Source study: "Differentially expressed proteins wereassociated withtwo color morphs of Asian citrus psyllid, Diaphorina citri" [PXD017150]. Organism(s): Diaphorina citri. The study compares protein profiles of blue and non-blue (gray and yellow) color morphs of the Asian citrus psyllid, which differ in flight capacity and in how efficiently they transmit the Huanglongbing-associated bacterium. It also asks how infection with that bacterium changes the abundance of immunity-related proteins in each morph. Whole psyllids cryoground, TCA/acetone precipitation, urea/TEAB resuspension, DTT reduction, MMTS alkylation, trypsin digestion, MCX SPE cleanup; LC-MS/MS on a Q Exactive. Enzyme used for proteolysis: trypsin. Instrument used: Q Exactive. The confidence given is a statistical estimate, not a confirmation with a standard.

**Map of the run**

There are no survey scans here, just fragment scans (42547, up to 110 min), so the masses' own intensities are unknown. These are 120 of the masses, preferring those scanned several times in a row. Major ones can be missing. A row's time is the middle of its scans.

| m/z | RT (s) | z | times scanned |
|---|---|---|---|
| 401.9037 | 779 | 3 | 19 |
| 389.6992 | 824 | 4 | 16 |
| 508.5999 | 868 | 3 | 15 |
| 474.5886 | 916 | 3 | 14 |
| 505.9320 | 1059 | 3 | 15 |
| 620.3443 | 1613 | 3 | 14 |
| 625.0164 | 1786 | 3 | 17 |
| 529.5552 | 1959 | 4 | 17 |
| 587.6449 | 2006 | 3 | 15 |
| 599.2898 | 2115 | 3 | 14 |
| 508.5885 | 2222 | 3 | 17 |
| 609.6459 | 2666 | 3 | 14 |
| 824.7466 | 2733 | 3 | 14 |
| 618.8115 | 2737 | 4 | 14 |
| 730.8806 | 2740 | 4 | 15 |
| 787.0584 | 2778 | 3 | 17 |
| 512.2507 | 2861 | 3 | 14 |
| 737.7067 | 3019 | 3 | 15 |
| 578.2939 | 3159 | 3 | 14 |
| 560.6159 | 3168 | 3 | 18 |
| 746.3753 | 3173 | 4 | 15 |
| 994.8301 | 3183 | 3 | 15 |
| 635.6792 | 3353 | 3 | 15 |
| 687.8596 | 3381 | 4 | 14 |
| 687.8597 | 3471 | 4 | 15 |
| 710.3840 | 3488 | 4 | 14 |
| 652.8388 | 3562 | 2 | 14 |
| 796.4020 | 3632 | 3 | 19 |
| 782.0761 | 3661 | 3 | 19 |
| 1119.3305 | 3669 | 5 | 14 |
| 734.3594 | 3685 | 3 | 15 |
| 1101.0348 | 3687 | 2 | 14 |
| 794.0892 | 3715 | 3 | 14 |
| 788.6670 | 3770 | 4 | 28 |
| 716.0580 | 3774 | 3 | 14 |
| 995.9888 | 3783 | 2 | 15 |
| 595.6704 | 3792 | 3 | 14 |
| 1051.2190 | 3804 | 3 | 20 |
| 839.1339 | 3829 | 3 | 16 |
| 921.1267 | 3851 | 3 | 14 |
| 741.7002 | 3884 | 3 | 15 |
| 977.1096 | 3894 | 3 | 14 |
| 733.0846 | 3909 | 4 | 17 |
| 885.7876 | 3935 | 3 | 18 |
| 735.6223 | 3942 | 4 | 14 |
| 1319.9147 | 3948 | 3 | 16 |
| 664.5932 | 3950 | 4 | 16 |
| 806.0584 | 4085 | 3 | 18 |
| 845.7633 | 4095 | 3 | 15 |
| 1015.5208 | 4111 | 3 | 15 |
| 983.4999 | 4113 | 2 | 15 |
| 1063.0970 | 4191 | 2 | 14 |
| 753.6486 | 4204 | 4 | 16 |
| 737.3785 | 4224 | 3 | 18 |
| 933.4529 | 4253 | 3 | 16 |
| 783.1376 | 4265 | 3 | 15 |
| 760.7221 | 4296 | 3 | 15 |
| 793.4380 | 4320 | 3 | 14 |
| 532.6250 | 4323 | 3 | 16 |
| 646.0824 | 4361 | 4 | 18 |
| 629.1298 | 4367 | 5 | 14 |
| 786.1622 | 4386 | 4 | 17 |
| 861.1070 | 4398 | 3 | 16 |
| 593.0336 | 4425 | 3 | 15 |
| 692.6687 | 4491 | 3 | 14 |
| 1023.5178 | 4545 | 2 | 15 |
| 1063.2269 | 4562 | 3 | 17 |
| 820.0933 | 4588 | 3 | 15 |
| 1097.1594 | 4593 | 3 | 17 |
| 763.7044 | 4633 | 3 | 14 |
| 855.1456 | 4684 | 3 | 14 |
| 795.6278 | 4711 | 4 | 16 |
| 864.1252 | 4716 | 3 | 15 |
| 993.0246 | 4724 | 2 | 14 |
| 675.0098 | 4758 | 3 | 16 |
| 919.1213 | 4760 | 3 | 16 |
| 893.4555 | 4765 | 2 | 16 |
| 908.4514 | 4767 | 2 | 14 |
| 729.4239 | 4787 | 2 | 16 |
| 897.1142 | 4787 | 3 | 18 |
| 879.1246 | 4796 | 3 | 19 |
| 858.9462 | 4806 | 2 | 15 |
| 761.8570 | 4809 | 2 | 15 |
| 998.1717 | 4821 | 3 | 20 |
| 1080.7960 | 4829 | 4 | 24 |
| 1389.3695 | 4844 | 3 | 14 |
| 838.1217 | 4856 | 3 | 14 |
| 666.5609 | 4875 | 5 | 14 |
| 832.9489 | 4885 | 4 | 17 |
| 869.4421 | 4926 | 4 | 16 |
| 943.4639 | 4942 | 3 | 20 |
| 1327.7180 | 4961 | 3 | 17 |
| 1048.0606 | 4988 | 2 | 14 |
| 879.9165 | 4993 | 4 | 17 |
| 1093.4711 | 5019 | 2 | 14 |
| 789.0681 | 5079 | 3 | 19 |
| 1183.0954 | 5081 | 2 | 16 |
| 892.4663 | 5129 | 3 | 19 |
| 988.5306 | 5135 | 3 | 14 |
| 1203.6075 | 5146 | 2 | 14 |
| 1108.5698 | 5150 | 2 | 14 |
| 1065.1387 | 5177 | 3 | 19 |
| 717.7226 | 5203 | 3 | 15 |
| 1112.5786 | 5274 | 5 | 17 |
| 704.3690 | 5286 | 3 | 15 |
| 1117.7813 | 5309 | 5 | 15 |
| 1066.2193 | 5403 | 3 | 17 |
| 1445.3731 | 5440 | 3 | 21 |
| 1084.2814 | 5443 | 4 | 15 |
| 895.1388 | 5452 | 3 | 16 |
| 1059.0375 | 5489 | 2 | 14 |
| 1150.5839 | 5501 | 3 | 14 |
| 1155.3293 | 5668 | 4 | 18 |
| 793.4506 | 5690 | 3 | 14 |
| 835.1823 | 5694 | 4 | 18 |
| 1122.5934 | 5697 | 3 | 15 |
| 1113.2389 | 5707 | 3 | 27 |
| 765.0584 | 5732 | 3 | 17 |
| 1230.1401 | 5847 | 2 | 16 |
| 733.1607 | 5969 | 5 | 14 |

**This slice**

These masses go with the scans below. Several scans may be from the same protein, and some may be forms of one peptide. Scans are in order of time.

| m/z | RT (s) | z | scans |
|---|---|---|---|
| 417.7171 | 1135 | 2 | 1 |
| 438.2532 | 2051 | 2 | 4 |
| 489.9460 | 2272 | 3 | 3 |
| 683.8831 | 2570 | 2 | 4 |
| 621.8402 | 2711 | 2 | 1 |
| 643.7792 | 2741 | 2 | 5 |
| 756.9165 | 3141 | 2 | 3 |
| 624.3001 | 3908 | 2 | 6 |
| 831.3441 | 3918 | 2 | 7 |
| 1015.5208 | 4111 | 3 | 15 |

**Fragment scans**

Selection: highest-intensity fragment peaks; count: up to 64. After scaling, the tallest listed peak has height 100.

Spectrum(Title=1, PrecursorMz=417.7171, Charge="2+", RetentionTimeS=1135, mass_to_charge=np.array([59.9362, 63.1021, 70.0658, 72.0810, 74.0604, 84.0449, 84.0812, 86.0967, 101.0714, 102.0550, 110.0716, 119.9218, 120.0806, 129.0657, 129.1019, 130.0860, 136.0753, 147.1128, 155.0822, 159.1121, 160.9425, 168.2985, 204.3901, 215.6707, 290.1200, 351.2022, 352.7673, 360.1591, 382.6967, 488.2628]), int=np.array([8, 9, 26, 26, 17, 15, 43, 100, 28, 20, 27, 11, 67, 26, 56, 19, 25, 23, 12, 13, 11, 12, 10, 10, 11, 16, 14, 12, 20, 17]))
Candidate: AGAFHFGK
Estimated probability: 0.75
Close rivals: anything else - 0.25
Protein: NADH dehydrogenase [ubiquinone] 1 alpha subcomplex subunit 8 (LOC103511411, Q0PXY8), if the peptide is right
Peaks accounted for:
| m/z | ion |
|---|---|
| 84.0812 | immonium K-NH3 |
| 101.0714 | a2 |
| 110.0716 | immonium H |
| 120.0806 | immonium F |
| 129.0657 | b2 |
| 129.1019 | y1-H2O |
| 130.0860 | y1-NH3 |
| 147.1128 | y1 |
| 351.2022 | y3 |
| 488.2628 | y4 |

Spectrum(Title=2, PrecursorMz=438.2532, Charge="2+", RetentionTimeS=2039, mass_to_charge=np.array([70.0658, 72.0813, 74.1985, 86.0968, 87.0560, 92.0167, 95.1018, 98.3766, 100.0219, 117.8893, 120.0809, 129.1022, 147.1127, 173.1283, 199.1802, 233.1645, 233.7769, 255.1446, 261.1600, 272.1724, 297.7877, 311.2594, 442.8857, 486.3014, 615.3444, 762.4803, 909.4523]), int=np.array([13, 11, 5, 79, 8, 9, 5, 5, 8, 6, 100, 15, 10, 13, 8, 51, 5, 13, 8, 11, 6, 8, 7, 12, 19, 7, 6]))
Candidate: not identified

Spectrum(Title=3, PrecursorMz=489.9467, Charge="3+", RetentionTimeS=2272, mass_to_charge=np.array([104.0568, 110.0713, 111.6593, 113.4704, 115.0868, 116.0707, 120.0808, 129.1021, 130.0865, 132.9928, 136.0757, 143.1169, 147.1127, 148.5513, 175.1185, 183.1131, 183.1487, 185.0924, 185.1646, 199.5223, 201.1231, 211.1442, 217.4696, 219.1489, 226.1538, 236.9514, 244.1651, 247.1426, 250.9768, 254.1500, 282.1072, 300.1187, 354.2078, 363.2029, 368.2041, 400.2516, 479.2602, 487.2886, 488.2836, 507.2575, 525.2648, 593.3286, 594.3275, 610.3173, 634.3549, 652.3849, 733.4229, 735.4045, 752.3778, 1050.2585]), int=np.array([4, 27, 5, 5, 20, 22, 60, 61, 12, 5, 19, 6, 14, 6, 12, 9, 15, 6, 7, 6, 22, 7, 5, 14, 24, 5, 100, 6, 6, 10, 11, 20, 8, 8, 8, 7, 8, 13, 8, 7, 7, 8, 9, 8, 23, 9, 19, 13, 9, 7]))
Candidate: PKPSDPLVFSGVPK
Estimated probability: 0.99
Protein: NADH dehydrogenase [ubiquinone] 1 alpha subcomplex subunit 8 (LOC103511411, Q0PXY8)
Peaks accounted for:
| m/z | ion |
|---|---|
| 120.0808 | immonium F |
| 129.1021 | y1-H2O |
| 130.0865 | y1-NH3 |
| 147.1127 | y1 |
| 183.1487 | internal PL-CO |
| 185.0924 | internal PS |
| 211.1442 | internal PL |
| 219.1489 | internal VF-CO |
| 226.1538 | b2 |
| 244.1651 | y2 |
| 247.1426 | internal VF |
| 254.1500 | internal GVP |
| 282.1072 | internal PSD-H2O |
| 300.1187 | internal PSD |
| 368.2041 | b7²⁺ |
| 400.2516 | y4 |
| 487.2886 | y5 |
| 507.2575 | b5-H2O |
| 525.2648 | b5 |
| 634.3549 | y6 |
| 733.4229 | y7 |
| 735.4045 | b7 |

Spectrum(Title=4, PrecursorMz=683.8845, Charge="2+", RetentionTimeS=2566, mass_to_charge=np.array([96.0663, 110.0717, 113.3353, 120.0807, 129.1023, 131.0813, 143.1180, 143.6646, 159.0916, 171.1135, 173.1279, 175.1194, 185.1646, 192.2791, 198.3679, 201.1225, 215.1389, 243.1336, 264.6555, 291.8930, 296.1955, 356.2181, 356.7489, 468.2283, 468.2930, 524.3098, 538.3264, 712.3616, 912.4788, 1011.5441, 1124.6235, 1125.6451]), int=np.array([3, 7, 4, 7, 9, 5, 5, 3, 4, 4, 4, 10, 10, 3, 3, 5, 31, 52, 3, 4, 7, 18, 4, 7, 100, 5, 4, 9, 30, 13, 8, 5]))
Candidate: IEIVTVEDPPVR
Estimated probability: 0.99
Protein: Electron transfer flavoprotein subunit beta (LOC103518880, A0A1S4EMQ4)
Peaks accounted for:
| m/z | ion |
|---|---|
| 173.1279 | internal VT-CO |
| 175.1194 | y1 |
| 201.1225 | internal VT |
| 215.1389 | a2 |
| 243.1336 | b2 |
| 356.2181 | b3 |
| 468.2930 | y4 |
| 538.3264 | b5-H2O |
| 712.3616 | y6 |
| 912.4788 | y8 |
| 1011.5441 | y9 |
| 1124.6235 | y10 |

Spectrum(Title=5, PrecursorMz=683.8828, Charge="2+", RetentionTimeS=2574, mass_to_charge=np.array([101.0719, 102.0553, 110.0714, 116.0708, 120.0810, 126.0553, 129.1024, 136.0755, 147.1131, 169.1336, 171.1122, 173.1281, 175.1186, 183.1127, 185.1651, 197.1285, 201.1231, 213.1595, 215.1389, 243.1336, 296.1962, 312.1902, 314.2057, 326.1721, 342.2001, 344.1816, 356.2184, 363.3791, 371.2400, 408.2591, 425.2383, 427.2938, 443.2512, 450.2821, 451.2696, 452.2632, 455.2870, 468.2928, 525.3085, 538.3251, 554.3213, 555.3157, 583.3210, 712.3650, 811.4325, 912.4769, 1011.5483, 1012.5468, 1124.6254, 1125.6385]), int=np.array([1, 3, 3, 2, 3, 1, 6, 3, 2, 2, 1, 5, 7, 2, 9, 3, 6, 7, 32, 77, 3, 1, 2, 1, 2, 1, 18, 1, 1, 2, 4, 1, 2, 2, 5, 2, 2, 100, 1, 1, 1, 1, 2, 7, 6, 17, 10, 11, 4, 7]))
The same precursor as scan 4 and at about the same time. The peaks in common include scan 4's b2, b3, y1, y4, y6, y8, y9 and y10.
Candidate: IEIVTVEDPPVR
Estimated probability: 0.99
Protein: Electron transfer flavoprotein subunit beta (LOC103518880, A0A1S4EMQ4)
Peaks accounted for:
| m/z | ion |
|---|---|
| 102.0553 | immonium E |
| 169.1336 | internal PV-CO |
| 173.1281 | internal VT-CO |
| 175.1186 | y1 |
| 183.1127 | internal VT-H2O |
| 185.1651 | internal IV-CO |
| 197.1285 | internal PV |
| 201.1231 | internal VT |
| 213.1595 | internal IV |
| 215.1389 | a2 |
| 243.1336 | b2 |
| 296.1962 | internal IVT-H2O |
| 314.2057 | internal IVT |
| 342.2001 | internal EIV |
| 356.2184 | b3 |
| 371.2400 | y3 |
| 427.2938 | a4 |
| 443.2512 | internal EIVT |
| 450.2821 | y4-H2O |
| 451.2696 | y4-NH3 |
| 455.2870 | b4 |
| 468.2928 | y4 |
| 538.3251 | b5-H2O |
| 583.3210 | y5 |
| 712.3650 | y6 |
| 811.4325 | y7 |
| 912.4769 | y8 |
| 1011.5483 | y9 |
| 1012.5468 | y9 M+1 |
| 1124.6254 | y10 |

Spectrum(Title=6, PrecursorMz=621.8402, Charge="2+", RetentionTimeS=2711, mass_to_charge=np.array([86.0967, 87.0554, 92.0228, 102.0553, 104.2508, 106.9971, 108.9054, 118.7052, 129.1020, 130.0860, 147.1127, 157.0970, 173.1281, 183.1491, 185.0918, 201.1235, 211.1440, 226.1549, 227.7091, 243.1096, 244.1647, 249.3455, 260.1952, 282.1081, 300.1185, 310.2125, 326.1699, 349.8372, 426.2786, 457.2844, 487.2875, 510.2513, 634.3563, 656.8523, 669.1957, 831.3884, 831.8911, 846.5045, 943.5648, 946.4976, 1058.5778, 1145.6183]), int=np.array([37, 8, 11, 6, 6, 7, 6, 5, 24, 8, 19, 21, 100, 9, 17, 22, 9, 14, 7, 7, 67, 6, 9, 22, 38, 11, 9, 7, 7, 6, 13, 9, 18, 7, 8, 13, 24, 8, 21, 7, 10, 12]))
Relative to scan 3, this peptide measures about 225.15 Da lighter. The peaks in common include scan 3's y1, y2, y5 and y6. Moved by the same mass: that scan's b5 to 300.1185 (b3 here), b7 to 510.2513 (b5 here).
Candidate: PSDPLVFSGVPK
Estimated probability: 0.99
Protein: NADH dehydrogenase [ubiquinone] 1 alpha subcomplex subunit 8 (LOC103511411, Q0PXY8)
Peaks accounted for:
| m/z | ion |
|---|---|
| 86.0967 | immonium L/I |
| 129.1020 | y1-H2O |
| 130.0860 | y1-NH3 |
| 147.1127 | y1 |
| 157.0970 | a2 |
| 183.1491 | internal PL-CO |
| 185.0918 | b2 |
| 211.1440 | internal PL |
| 226.1549 | y2-H2O |
| 244.1647 | y2 |
| 282.1081 | b3-H2O |
| 300.1185 | b3 |
| 310.2125 | internal PLV |
| 326.1699 | internal DPL |
| 487.2875 | y5 |
| 510.2513 | b5 |
| 634.3563 | y6 |
| 846.5045 | y8 |
| 943.5648 | y9 |
| 1058.5778 | y10 |
| 1145.6183 | y11 |

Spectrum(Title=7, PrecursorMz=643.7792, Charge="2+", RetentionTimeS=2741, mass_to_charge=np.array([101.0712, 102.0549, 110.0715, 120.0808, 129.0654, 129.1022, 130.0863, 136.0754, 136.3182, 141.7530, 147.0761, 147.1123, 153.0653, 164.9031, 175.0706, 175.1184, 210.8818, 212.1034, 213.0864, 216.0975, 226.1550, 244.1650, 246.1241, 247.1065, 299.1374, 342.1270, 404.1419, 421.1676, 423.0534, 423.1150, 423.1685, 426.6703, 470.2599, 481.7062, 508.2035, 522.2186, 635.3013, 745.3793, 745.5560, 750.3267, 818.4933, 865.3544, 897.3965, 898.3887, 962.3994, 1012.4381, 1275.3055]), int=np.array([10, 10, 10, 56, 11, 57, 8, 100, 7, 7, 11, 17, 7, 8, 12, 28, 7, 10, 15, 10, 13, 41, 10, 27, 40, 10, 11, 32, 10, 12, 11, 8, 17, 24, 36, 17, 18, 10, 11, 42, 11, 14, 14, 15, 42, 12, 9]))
Candidate: SSTNFDLTPC(mmts)R
Estimated probability: 0.99
Protein: NADH dehydrogenase [ubiquinone] 1 alpha subcomplex subunit 8 (LOC103511411, Q0PXY8)
Peaks accounted for:
| m/z | ion |
|---|---|
| 120.0808 | immonium F |
| 147.0761 | a2 |
| 175.0706 | b2 |
| 175.1184 | y1 |
| 404.1419 | y3-NH3 |
| 421.1676 | y3 |
| 522.2186 | y4 |
| 635.3013 | y5 |
| 750.3267 | y6 |
| 897.3965 | y7 |

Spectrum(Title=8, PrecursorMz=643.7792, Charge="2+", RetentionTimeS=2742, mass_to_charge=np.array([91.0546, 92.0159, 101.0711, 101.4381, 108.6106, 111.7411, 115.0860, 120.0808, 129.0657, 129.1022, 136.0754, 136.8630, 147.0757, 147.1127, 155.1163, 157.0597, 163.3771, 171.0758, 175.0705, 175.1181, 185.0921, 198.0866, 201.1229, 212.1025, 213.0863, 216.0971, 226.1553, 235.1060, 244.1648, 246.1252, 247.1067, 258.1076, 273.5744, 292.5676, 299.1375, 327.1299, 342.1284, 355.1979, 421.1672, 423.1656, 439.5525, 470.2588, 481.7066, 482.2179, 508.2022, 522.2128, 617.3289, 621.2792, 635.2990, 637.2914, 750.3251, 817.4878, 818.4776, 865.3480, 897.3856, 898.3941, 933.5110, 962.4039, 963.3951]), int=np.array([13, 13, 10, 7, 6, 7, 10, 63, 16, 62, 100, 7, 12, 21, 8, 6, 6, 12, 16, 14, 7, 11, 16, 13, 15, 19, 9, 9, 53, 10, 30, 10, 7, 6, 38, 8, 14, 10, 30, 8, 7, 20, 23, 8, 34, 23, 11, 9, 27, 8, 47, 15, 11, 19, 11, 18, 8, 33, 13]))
Same precursor as scan 7 and at about the same time. Shared peaks include that scan's b2, y1, y3, y4, y5, y6 and y7.
Candidate: SSTNFDLTPC(mmts)R
Estimated probability: 0.99
Protein: NADH dehydrogenase [ubiquinone] 1 alpha subcomplex subunit 8 (LOC103511411, Q0PXY8)
Peaks accounted for:
| m/z | ion |
|---|---|
| 120.0808 | immonium F |
| 147.0757 | a2 |
| 157.0597 | b2-H2O |
| 175.0705 | b2 |
| 175.1181 | y1 |
| 258.1076 | b3-H2O |
| 421.1672 | y3 |
| 522.2128 | y4 |
| 635.2990 | y5 |
| 750.3251 | y6 |
| 897.3856 | y7 |

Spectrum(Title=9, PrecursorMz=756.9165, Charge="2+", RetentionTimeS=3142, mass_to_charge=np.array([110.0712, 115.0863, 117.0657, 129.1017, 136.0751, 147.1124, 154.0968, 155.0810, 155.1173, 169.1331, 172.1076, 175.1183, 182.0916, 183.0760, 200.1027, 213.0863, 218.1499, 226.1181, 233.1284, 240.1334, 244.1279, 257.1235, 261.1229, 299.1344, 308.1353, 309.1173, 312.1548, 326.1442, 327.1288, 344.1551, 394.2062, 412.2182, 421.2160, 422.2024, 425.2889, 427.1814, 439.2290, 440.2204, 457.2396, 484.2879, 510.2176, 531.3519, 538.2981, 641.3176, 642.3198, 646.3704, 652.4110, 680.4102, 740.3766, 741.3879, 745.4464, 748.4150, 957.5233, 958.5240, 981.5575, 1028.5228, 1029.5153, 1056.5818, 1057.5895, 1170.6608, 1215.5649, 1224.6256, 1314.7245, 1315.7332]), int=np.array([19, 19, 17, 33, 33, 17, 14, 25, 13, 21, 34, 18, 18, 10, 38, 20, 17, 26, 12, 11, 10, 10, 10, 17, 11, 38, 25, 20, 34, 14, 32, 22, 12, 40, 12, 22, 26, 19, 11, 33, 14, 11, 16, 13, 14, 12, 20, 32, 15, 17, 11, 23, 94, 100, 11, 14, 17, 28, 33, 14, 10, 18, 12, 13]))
Candidate: QAGSIVPDVDTLVAK
Estimated probability: 0.99
Protein: Electron transfer flavoprotein subunit beta (LOC103518880, A0A1S4EMQ4)
Peaks accounted for:
| m/z | ion |
|---|---|
| 129.1017 | y1-H2O |
| 147.1124 | y1 |
| 172.1076 | a2 |
| 182.0916 | b2-H2O |
| 183.0760 | b2-NH3 |
| 200.1027 | b2 |
| 218.1499 | y2 |
| 257.1235 | b3 |
| 312.1548 | internal VPD |
| 326.1442 | b4-H2O |
| 327.1288 | b4-NH3 |
| 344.1551 | b4 |
| 427.1814 | internal PDVD |
| 439.2290 | b5-H2O |
| 457.2396 | b5 |
| 531.3519 | y5 |
| 538.2981 | b6-H2O |
| 646.3704 | y6 |
| 745.4464 | y7 |
| 957.5233 | y9 |
| 958.5240 | y9 M+1 |
| 1056.5818 | y10 |
| 1057.5895 | y10 M+1 |

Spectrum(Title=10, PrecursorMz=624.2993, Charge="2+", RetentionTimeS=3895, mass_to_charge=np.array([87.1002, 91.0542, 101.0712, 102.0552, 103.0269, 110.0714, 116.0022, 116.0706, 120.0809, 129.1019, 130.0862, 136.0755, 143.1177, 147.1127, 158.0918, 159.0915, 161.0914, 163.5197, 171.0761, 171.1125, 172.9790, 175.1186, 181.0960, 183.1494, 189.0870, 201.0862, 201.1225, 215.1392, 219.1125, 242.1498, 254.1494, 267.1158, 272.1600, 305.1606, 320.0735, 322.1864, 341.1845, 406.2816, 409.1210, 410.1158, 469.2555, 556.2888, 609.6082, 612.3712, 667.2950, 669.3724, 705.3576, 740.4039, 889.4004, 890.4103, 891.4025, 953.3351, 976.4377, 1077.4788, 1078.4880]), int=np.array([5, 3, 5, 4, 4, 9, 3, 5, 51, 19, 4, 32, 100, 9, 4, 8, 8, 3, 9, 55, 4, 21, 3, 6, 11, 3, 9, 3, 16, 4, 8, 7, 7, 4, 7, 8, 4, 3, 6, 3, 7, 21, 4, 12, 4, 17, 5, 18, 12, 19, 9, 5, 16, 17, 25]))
Candidate: AVTSC(mmts)ALSFFR
Estimated probability: 0.99
Protein: NADH dehydrogenase [ubiquinone] 1 alpha subcomplex subunit 8 (LOC103511411, Q0PXY8)
Peaks accounted for:
| m/z | ion |
|---|---|
| 120.0809 | immonium F |
| 143.1177 | a2 |
| 158.0918 | y1-NH3 |
| 161.0914 | internal TS-CO |
| 171.0761 | internal TS-H2O |
| 171.1125 | b2 |
| 175.1186 | y1 |
| 189.0870 | internal TS |
| 201.1225 | internal VT |
| 254.1494 | b3-H2O |
| 272.1600 | b3 |
| 305.1606 | y2-NH3 |
| 322.1864 | y2 |
| 341.1845 | b4-H2O |
| 409.1210 | internal TSC(mmts)A |
| 469.2555 | y3 |
| 556.2888 | y4 |
| 669.3724 | y5 |
| 740.4039 | y6 |
| 889.4004 | y7 |
| 976.4377 | y8 |
| 1077.4788 | y9 |

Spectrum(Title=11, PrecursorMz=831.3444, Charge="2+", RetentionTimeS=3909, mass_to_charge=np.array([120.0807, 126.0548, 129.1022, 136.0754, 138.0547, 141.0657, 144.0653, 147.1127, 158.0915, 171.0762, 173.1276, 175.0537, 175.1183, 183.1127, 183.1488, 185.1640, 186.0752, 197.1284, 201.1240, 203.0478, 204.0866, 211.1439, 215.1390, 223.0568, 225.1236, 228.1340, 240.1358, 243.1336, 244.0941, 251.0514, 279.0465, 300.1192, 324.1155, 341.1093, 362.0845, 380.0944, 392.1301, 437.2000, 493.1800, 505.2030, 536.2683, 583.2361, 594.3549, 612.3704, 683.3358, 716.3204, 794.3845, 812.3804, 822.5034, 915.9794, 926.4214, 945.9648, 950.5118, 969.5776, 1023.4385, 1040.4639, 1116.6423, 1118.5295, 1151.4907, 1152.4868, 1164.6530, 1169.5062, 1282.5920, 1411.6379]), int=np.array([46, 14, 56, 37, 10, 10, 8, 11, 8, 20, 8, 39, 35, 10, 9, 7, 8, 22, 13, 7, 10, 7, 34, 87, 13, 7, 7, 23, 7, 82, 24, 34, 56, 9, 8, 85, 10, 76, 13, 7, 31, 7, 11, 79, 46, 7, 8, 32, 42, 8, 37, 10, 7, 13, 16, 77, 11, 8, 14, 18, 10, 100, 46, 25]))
Candidate: TC(mmts)ELENNEFVLC(mmts)R
Estimated probability: 0.99
Protein: NADH dehydrogenase [ubiquinone] 1 alpha subcomplex subunit 8 (LOC103511411, Q0PXY8)
Peaks accounted for:
| m/z | ion |
|---|---|
| 120.0807 | immonium F |
| 158.0915 | y1-NH3 |
| 175.1183 | y1 |
| 215.1390 | internal EL-CO |
| 223.0568 | a2 |
| 225.1236 | internal EL-H2O |
| 243.1336 | internal EL |
| 244.0941 | internal EN |
| 251.0514 | b2 |
| 279.0465 | internal C(mmts)E |
| 324.1155 | y2 |
| 362.0845 | b3-H2O |
| 380.0944 | b3 |
| 392.1301 | internal C(mmts)EL |
| 437.2000 | y3 |
| 493.1800 | b4 |
| 505.2030 | internal NNEF |
| 536.2683 | y4 |
| 683.3358 | y5 |
| 812.3804 | y6 |
| 926.4214 | y7 |
| 1023.4385 | y8-NH3 |
| 1040.4639 | y8 |
| 1151.4907 | y9-H2O |
| 1152.4868 | y9-NH3 |
| 1169.5062 | y9 |
| 1282.5920 | y10 |
| 1411.6379 | y11 |

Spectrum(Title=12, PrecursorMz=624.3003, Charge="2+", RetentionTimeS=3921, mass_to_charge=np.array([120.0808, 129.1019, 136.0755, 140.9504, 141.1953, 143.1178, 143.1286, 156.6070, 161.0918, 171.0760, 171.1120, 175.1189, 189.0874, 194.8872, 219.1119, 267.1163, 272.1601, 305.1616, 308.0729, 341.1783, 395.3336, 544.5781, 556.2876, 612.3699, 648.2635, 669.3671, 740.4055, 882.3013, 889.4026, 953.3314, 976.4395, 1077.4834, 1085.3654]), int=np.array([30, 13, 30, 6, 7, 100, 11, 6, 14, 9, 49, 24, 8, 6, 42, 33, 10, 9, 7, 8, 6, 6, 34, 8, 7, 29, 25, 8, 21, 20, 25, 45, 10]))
Same precursor as scan 10 and at about the same time. Shared peaks include that scan's b3, y1, y4, y5, y6, y7, y8 and y9.
Candidate: AVTSC(mmts)ALSFFR
Estimated probability: 0.99
Protein: NADH dehydrogenase [ubiquinone] 1 alpha subcomplex subunit 8 (LOC103511411, Q0PXY8)
Peaks accounted for:
| m/z | ion |
|---|---|
| 120.0808 | immonium F |
| 143.1178 | a2 |
| 161.0918 | internal TS-CO |
| 171.0760 | internal TS-H2O |
| 171.1120 | b2 |
| 175.1189 | y1 |
| 189.0874 | internal TS |
| 272.1601 | b3 |
| 305.1616 | y2-NH3 |
| 308.0729 | internal SC(mmts)A |
| 341.1783 | b4-H2O |
| 556.2876 | y4 |
| 669.3671 | y5 |
| 740.4055 | y6 |
| 889.4026 | y7 |
| 976.4395 | y8 |
| 1077.4834 | y9 |

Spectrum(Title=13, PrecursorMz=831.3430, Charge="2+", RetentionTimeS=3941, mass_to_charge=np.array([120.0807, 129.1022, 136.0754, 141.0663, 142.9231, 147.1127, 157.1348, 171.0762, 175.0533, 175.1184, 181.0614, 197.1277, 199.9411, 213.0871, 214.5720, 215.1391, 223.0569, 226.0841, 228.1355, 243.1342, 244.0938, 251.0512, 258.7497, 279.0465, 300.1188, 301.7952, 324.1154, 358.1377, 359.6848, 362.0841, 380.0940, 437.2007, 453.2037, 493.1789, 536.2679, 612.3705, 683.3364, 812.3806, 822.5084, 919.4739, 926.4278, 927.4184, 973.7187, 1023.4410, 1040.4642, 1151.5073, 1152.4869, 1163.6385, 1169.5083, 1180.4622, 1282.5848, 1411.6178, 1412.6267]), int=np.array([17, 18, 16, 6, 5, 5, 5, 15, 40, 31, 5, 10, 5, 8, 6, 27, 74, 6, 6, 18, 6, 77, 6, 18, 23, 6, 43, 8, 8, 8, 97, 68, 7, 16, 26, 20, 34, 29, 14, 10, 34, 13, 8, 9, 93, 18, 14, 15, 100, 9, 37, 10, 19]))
The same precursor as scan 11. The peaks in common include that scan's y4, y5, y6, y7, y8, y9, y10 and y11.
Candidate: TC(mmts)ELENNEFVLC(mmts)R
Estimated probability: 0.99
Protein: NADH dehydrogenase [ubiquinone] 1 alpha subcomplex subunit 8 (LOC103511411, Q0PXY8)
Peaks accounted for:
| m/z | ion |
|---|---|
| 120.0807 | immonium F |
| 175.1184 | y1 |
| 215.1391 | internal EL-CO |
| 223.0569 | a2 |
| 226.0841 | internal EN-H2O |
| 243.1342 | internal EL |
| 244.0938 | internal EN |
| 251.0512 | b2 |
| 279.0465 | internal C(mmts)E |
| 324.1154 | y2 |
| 358.1377 | internal ENN |
| 362.0841 | b3-H2O |
| 380.0940 | b3 |
| 437.2007 | y3 |
| 493.1789 | b4 |
| 536.2679 | y4 |
| 683.3364 | y5 |
| 812.3806 | y6 |
| 926.4278 | y7 |
| 1023.4410 | y8-NH3 |
| 1040.4642 | y8 |
| 1151.5073 | y9-H2O |
| 1152.4869 | y9-NH3 |
| 1169.5083 | y9 |
| 1282.5848 | y10 |
| 1411.6178 | y11 |

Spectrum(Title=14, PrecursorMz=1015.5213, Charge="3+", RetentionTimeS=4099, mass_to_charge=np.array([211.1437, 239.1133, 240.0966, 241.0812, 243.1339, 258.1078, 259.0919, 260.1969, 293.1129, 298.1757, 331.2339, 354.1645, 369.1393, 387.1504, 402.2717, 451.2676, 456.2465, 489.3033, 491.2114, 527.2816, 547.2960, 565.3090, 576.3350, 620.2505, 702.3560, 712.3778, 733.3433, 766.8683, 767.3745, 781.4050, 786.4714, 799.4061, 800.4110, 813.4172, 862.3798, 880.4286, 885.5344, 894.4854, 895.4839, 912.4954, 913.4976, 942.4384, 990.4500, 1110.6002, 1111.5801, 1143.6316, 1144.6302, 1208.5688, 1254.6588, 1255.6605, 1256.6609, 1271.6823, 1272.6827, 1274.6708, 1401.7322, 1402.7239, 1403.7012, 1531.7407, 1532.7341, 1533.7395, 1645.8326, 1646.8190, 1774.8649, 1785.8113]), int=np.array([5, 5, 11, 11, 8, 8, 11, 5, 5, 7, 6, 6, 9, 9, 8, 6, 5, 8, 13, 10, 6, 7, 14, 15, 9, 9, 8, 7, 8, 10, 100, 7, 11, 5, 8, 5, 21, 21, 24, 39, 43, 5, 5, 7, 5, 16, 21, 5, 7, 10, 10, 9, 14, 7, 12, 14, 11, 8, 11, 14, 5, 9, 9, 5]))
Candidate: VLTHNFSLPTYEELEQEEVPLSSAALK
Estimated probability: 0.99
Protein: NADH dehydrogenase [ubiquinone] 1 alpha subcomplex subunit 8 (LOC103511411, Q0PXY8)
Peaks accounted for:
| m/z | ion |
|---|---|
| 211.1437 | internal LP |
| 239.1133 | internal TH |
| 240.0966 | internal EQ-H2O |
| 241.0812 | internal EE-H2O |
| 243.1339 | internal EL |
| 258.1078 | internal EQ |
| 259.0919 | internal EE |
| 260.1969 | y2 |
| 293.1129 | internal YE |
| 298.1757 | internal SLP |
| 331.2339 | y3 |
| 369.1393 | internal EQE-H2O |
| 387.1504 | internal EQE |
| 402.2717 | y4 |
| 451.2676 | b4 |
| 456.2465 | internal PLSSA |
| 489.3033 | y5 |
| 491.2114 | internal PTYE |
| 527.2816 | internal PLSSAA |
| 547.2960 | b5-H2O |
| 565.3090 | b5 |
| 576.3350 | y6 |
| 712.3778 | b6 |
| 733.3433 | internal PTYEEL |
| 781.4050 | b7-H2O |
| 786.4714 | y8 |
| 799.4061 | b7 |
| 813.4172 | y15-NH3²⁺ |
| 885.5344 | y9 |
| 894.4854 | b8-H2O |
| 912.4954 | b8 |
| 913.4976 | b8 M+1 |
| 1110.6002 | b10 |
| 1143.6316 | y11 |
| 1144.6302 | y11 M+1 |
| 1254.6588 | y12-NH3 |
| 1255.6605 | y12-NH3 M+1 |
| 1256.6609 | y12-NH3 M+2 |
| 1271.6823 | y12 |
| 1272.6827 | y12 M+1 |
| 1531.7407 | b13 |
| 1532.7341 | b13 M+1 |
| 1533.7395 | b13 M+2 |

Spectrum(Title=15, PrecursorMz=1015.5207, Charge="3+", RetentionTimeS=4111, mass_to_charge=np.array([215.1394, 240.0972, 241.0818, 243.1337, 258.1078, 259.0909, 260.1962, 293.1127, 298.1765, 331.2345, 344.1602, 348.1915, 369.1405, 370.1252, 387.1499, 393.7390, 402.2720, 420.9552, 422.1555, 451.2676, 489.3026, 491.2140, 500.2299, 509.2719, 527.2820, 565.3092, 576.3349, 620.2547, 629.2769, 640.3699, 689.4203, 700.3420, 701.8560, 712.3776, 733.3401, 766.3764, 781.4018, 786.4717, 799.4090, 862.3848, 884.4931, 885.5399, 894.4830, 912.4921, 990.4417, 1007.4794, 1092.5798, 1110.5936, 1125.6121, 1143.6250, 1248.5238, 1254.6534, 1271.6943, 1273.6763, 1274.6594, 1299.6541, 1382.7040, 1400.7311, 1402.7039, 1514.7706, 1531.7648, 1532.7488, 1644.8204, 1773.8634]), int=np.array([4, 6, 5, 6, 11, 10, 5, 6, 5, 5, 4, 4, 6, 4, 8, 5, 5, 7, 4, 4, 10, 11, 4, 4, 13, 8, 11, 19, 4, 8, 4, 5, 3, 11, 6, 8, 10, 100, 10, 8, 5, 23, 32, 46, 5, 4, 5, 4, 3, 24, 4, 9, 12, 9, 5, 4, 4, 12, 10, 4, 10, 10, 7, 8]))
The same precursor as scan 14 and at about the same time. Recurring here: that scan's y3, y4, y5, y6, y8, y9, y11 and y12.
Candidate: VLTHNFSLPTYEELEQEEVPLSSAALK
Estimated probability: 0.99
Protein: NADH dehydrogenase [ubiquinone] 1 alpha subcomplex subunit 8 (LOC103511411, Q0PXY8)
Peaks accounted for:
| m/z | ion |
|---|---|
| 215.1394 | internal LT |
| 240.0972 | internal EQ-H2O |
| 241.0818 | internal EE-H2O |
| 243.1337 | internal EL |
| 258.1078 | internal EQ |
| 259.0909 | internal EE |
| 260.1962 | y2 |
| 293.1127 | internal YE |
| 298.1765 | internal SLP |
| 331.2345 | y3 |
| 348.1915 | internal FSL |
| 369.1405 | internal EQE-H2O |
| 387.1499 | internal EQE |
| 393.7390 | y8²⁺ |
| 402.2720 | y4 |
| 422.1555 | internal YEE |
| 451.2676 | b4 |
| 489.3026 | y5 |
| 491.2140 | internal PTYE |
| 527.2820 | internal PLSSAA |
| 565.3092 | b5 |
| 576.3349 | y6 |
| 620.2547 | internal PTYEE |
| 689.4203 | y7 |
| 701.8560 | b12²⁺ |
| 712.3776 | b6 |
| 733.3401 | internal PTYEEL |
| 766.3764 | b13²⁺ |
| 781.4018 | b7-H2O |
| 786.4717 | y8 |
| 799.4090 | b7 |
| 884.4931 | a8 |
| 885.5399 | y9 |
| 894.4830 | b8-H2O |
| 912.4921 | b8 |
| 1007.4794 | b17-NH3²⁺ |
| 1092.5798 | b10-H2O |
| 1110.5936 | b10 |
| 1125.6121 | y11-H2O |
| 1143.6250 | y11 |
| 1254.6534 | y12-NH3 |
| 1271.6943 | y12 |
| 1382.7040 | y13-H2O |
| 1400.7311 | y13 |
| 1402.7039 | b12 |
| 1644.8204 | b14 |
| 1773.8634 | b15 |

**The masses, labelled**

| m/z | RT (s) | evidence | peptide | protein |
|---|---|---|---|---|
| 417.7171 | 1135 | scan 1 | AGAFHFGK (uncertain) | NADH dehydrogenase [ubiquinone] 1 alpha subcomplex subunit 8 (Q0PXY8), if the peptide is right |
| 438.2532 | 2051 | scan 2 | unknown | - |
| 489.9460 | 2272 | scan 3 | PKPSDPLVFSGVPK | NADH dehydrogenase [ubiquinone] 1 alpha subcomplex subunit 8 (Q0PXY8) |
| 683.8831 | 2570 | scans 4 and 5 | IEIVTVEDPPVR | Electron transfer flavoprotein subunit beta (A0A1S4EMQ4) |
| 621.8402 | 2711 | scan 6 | PSDPLVFSGVPK | NADH dehydrogenase [ubiquinone] 1 alpha subcomplex subunit 8 (Q0PXY8) |
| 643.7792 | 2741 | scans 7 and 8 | SSTNFDLTPC(mmts)R | NADH dehydrogenase [ubiquinone] 1 alpha subcomplex subunit 8 (Q0PXY8) |
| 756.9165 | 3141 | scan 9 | QAGSIVPDVDTLVAK | Electron transfer flavoprotein subunit beta (A0A1S4EMQ4) |
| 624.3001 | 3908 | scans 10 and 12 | AVTSC(mmts)ALSFFR | NADH dehydrogenase [ubiquinone] 1 alpha subcomplex subunit 8 (Q0PXY8) |
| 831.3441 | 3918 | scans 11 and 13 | TC(mmts)ELENNEFVLC(mmts)R | NADH dehydrogenase [ubiquinone] 1 alpha subcomplex subunit 8 (Q0PXY8) |
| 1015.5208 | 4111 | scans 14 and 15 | VLTHNFSLPTYEELEQEEVPLSSAALK | NADH dehydrogenase [ubiquinone] 1 alpha subcomplex subunit 8 (Q0PXY8) |

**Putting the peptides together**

- Scans 3, 6, 7, 8, 10, 11, 12, 13, 14 and 15: 6 peptides of NADH dehydrogenase [ubiquinone] 1 alpha subcomplex subunit 8 (LOC103511411, Q0PXY8). These scans cover residues 2-28, 37-49, 64-74, 94-104 and 141-154 of its 177 residues. Scan 1 may belong here too.
- Scans 4, 5 and 9: 2 peptides of Electron transfer flavoprotein subunit beta (LOC103518880, A0A1S4EMQ4). These scans cover residues 70-96 of its 103 residues.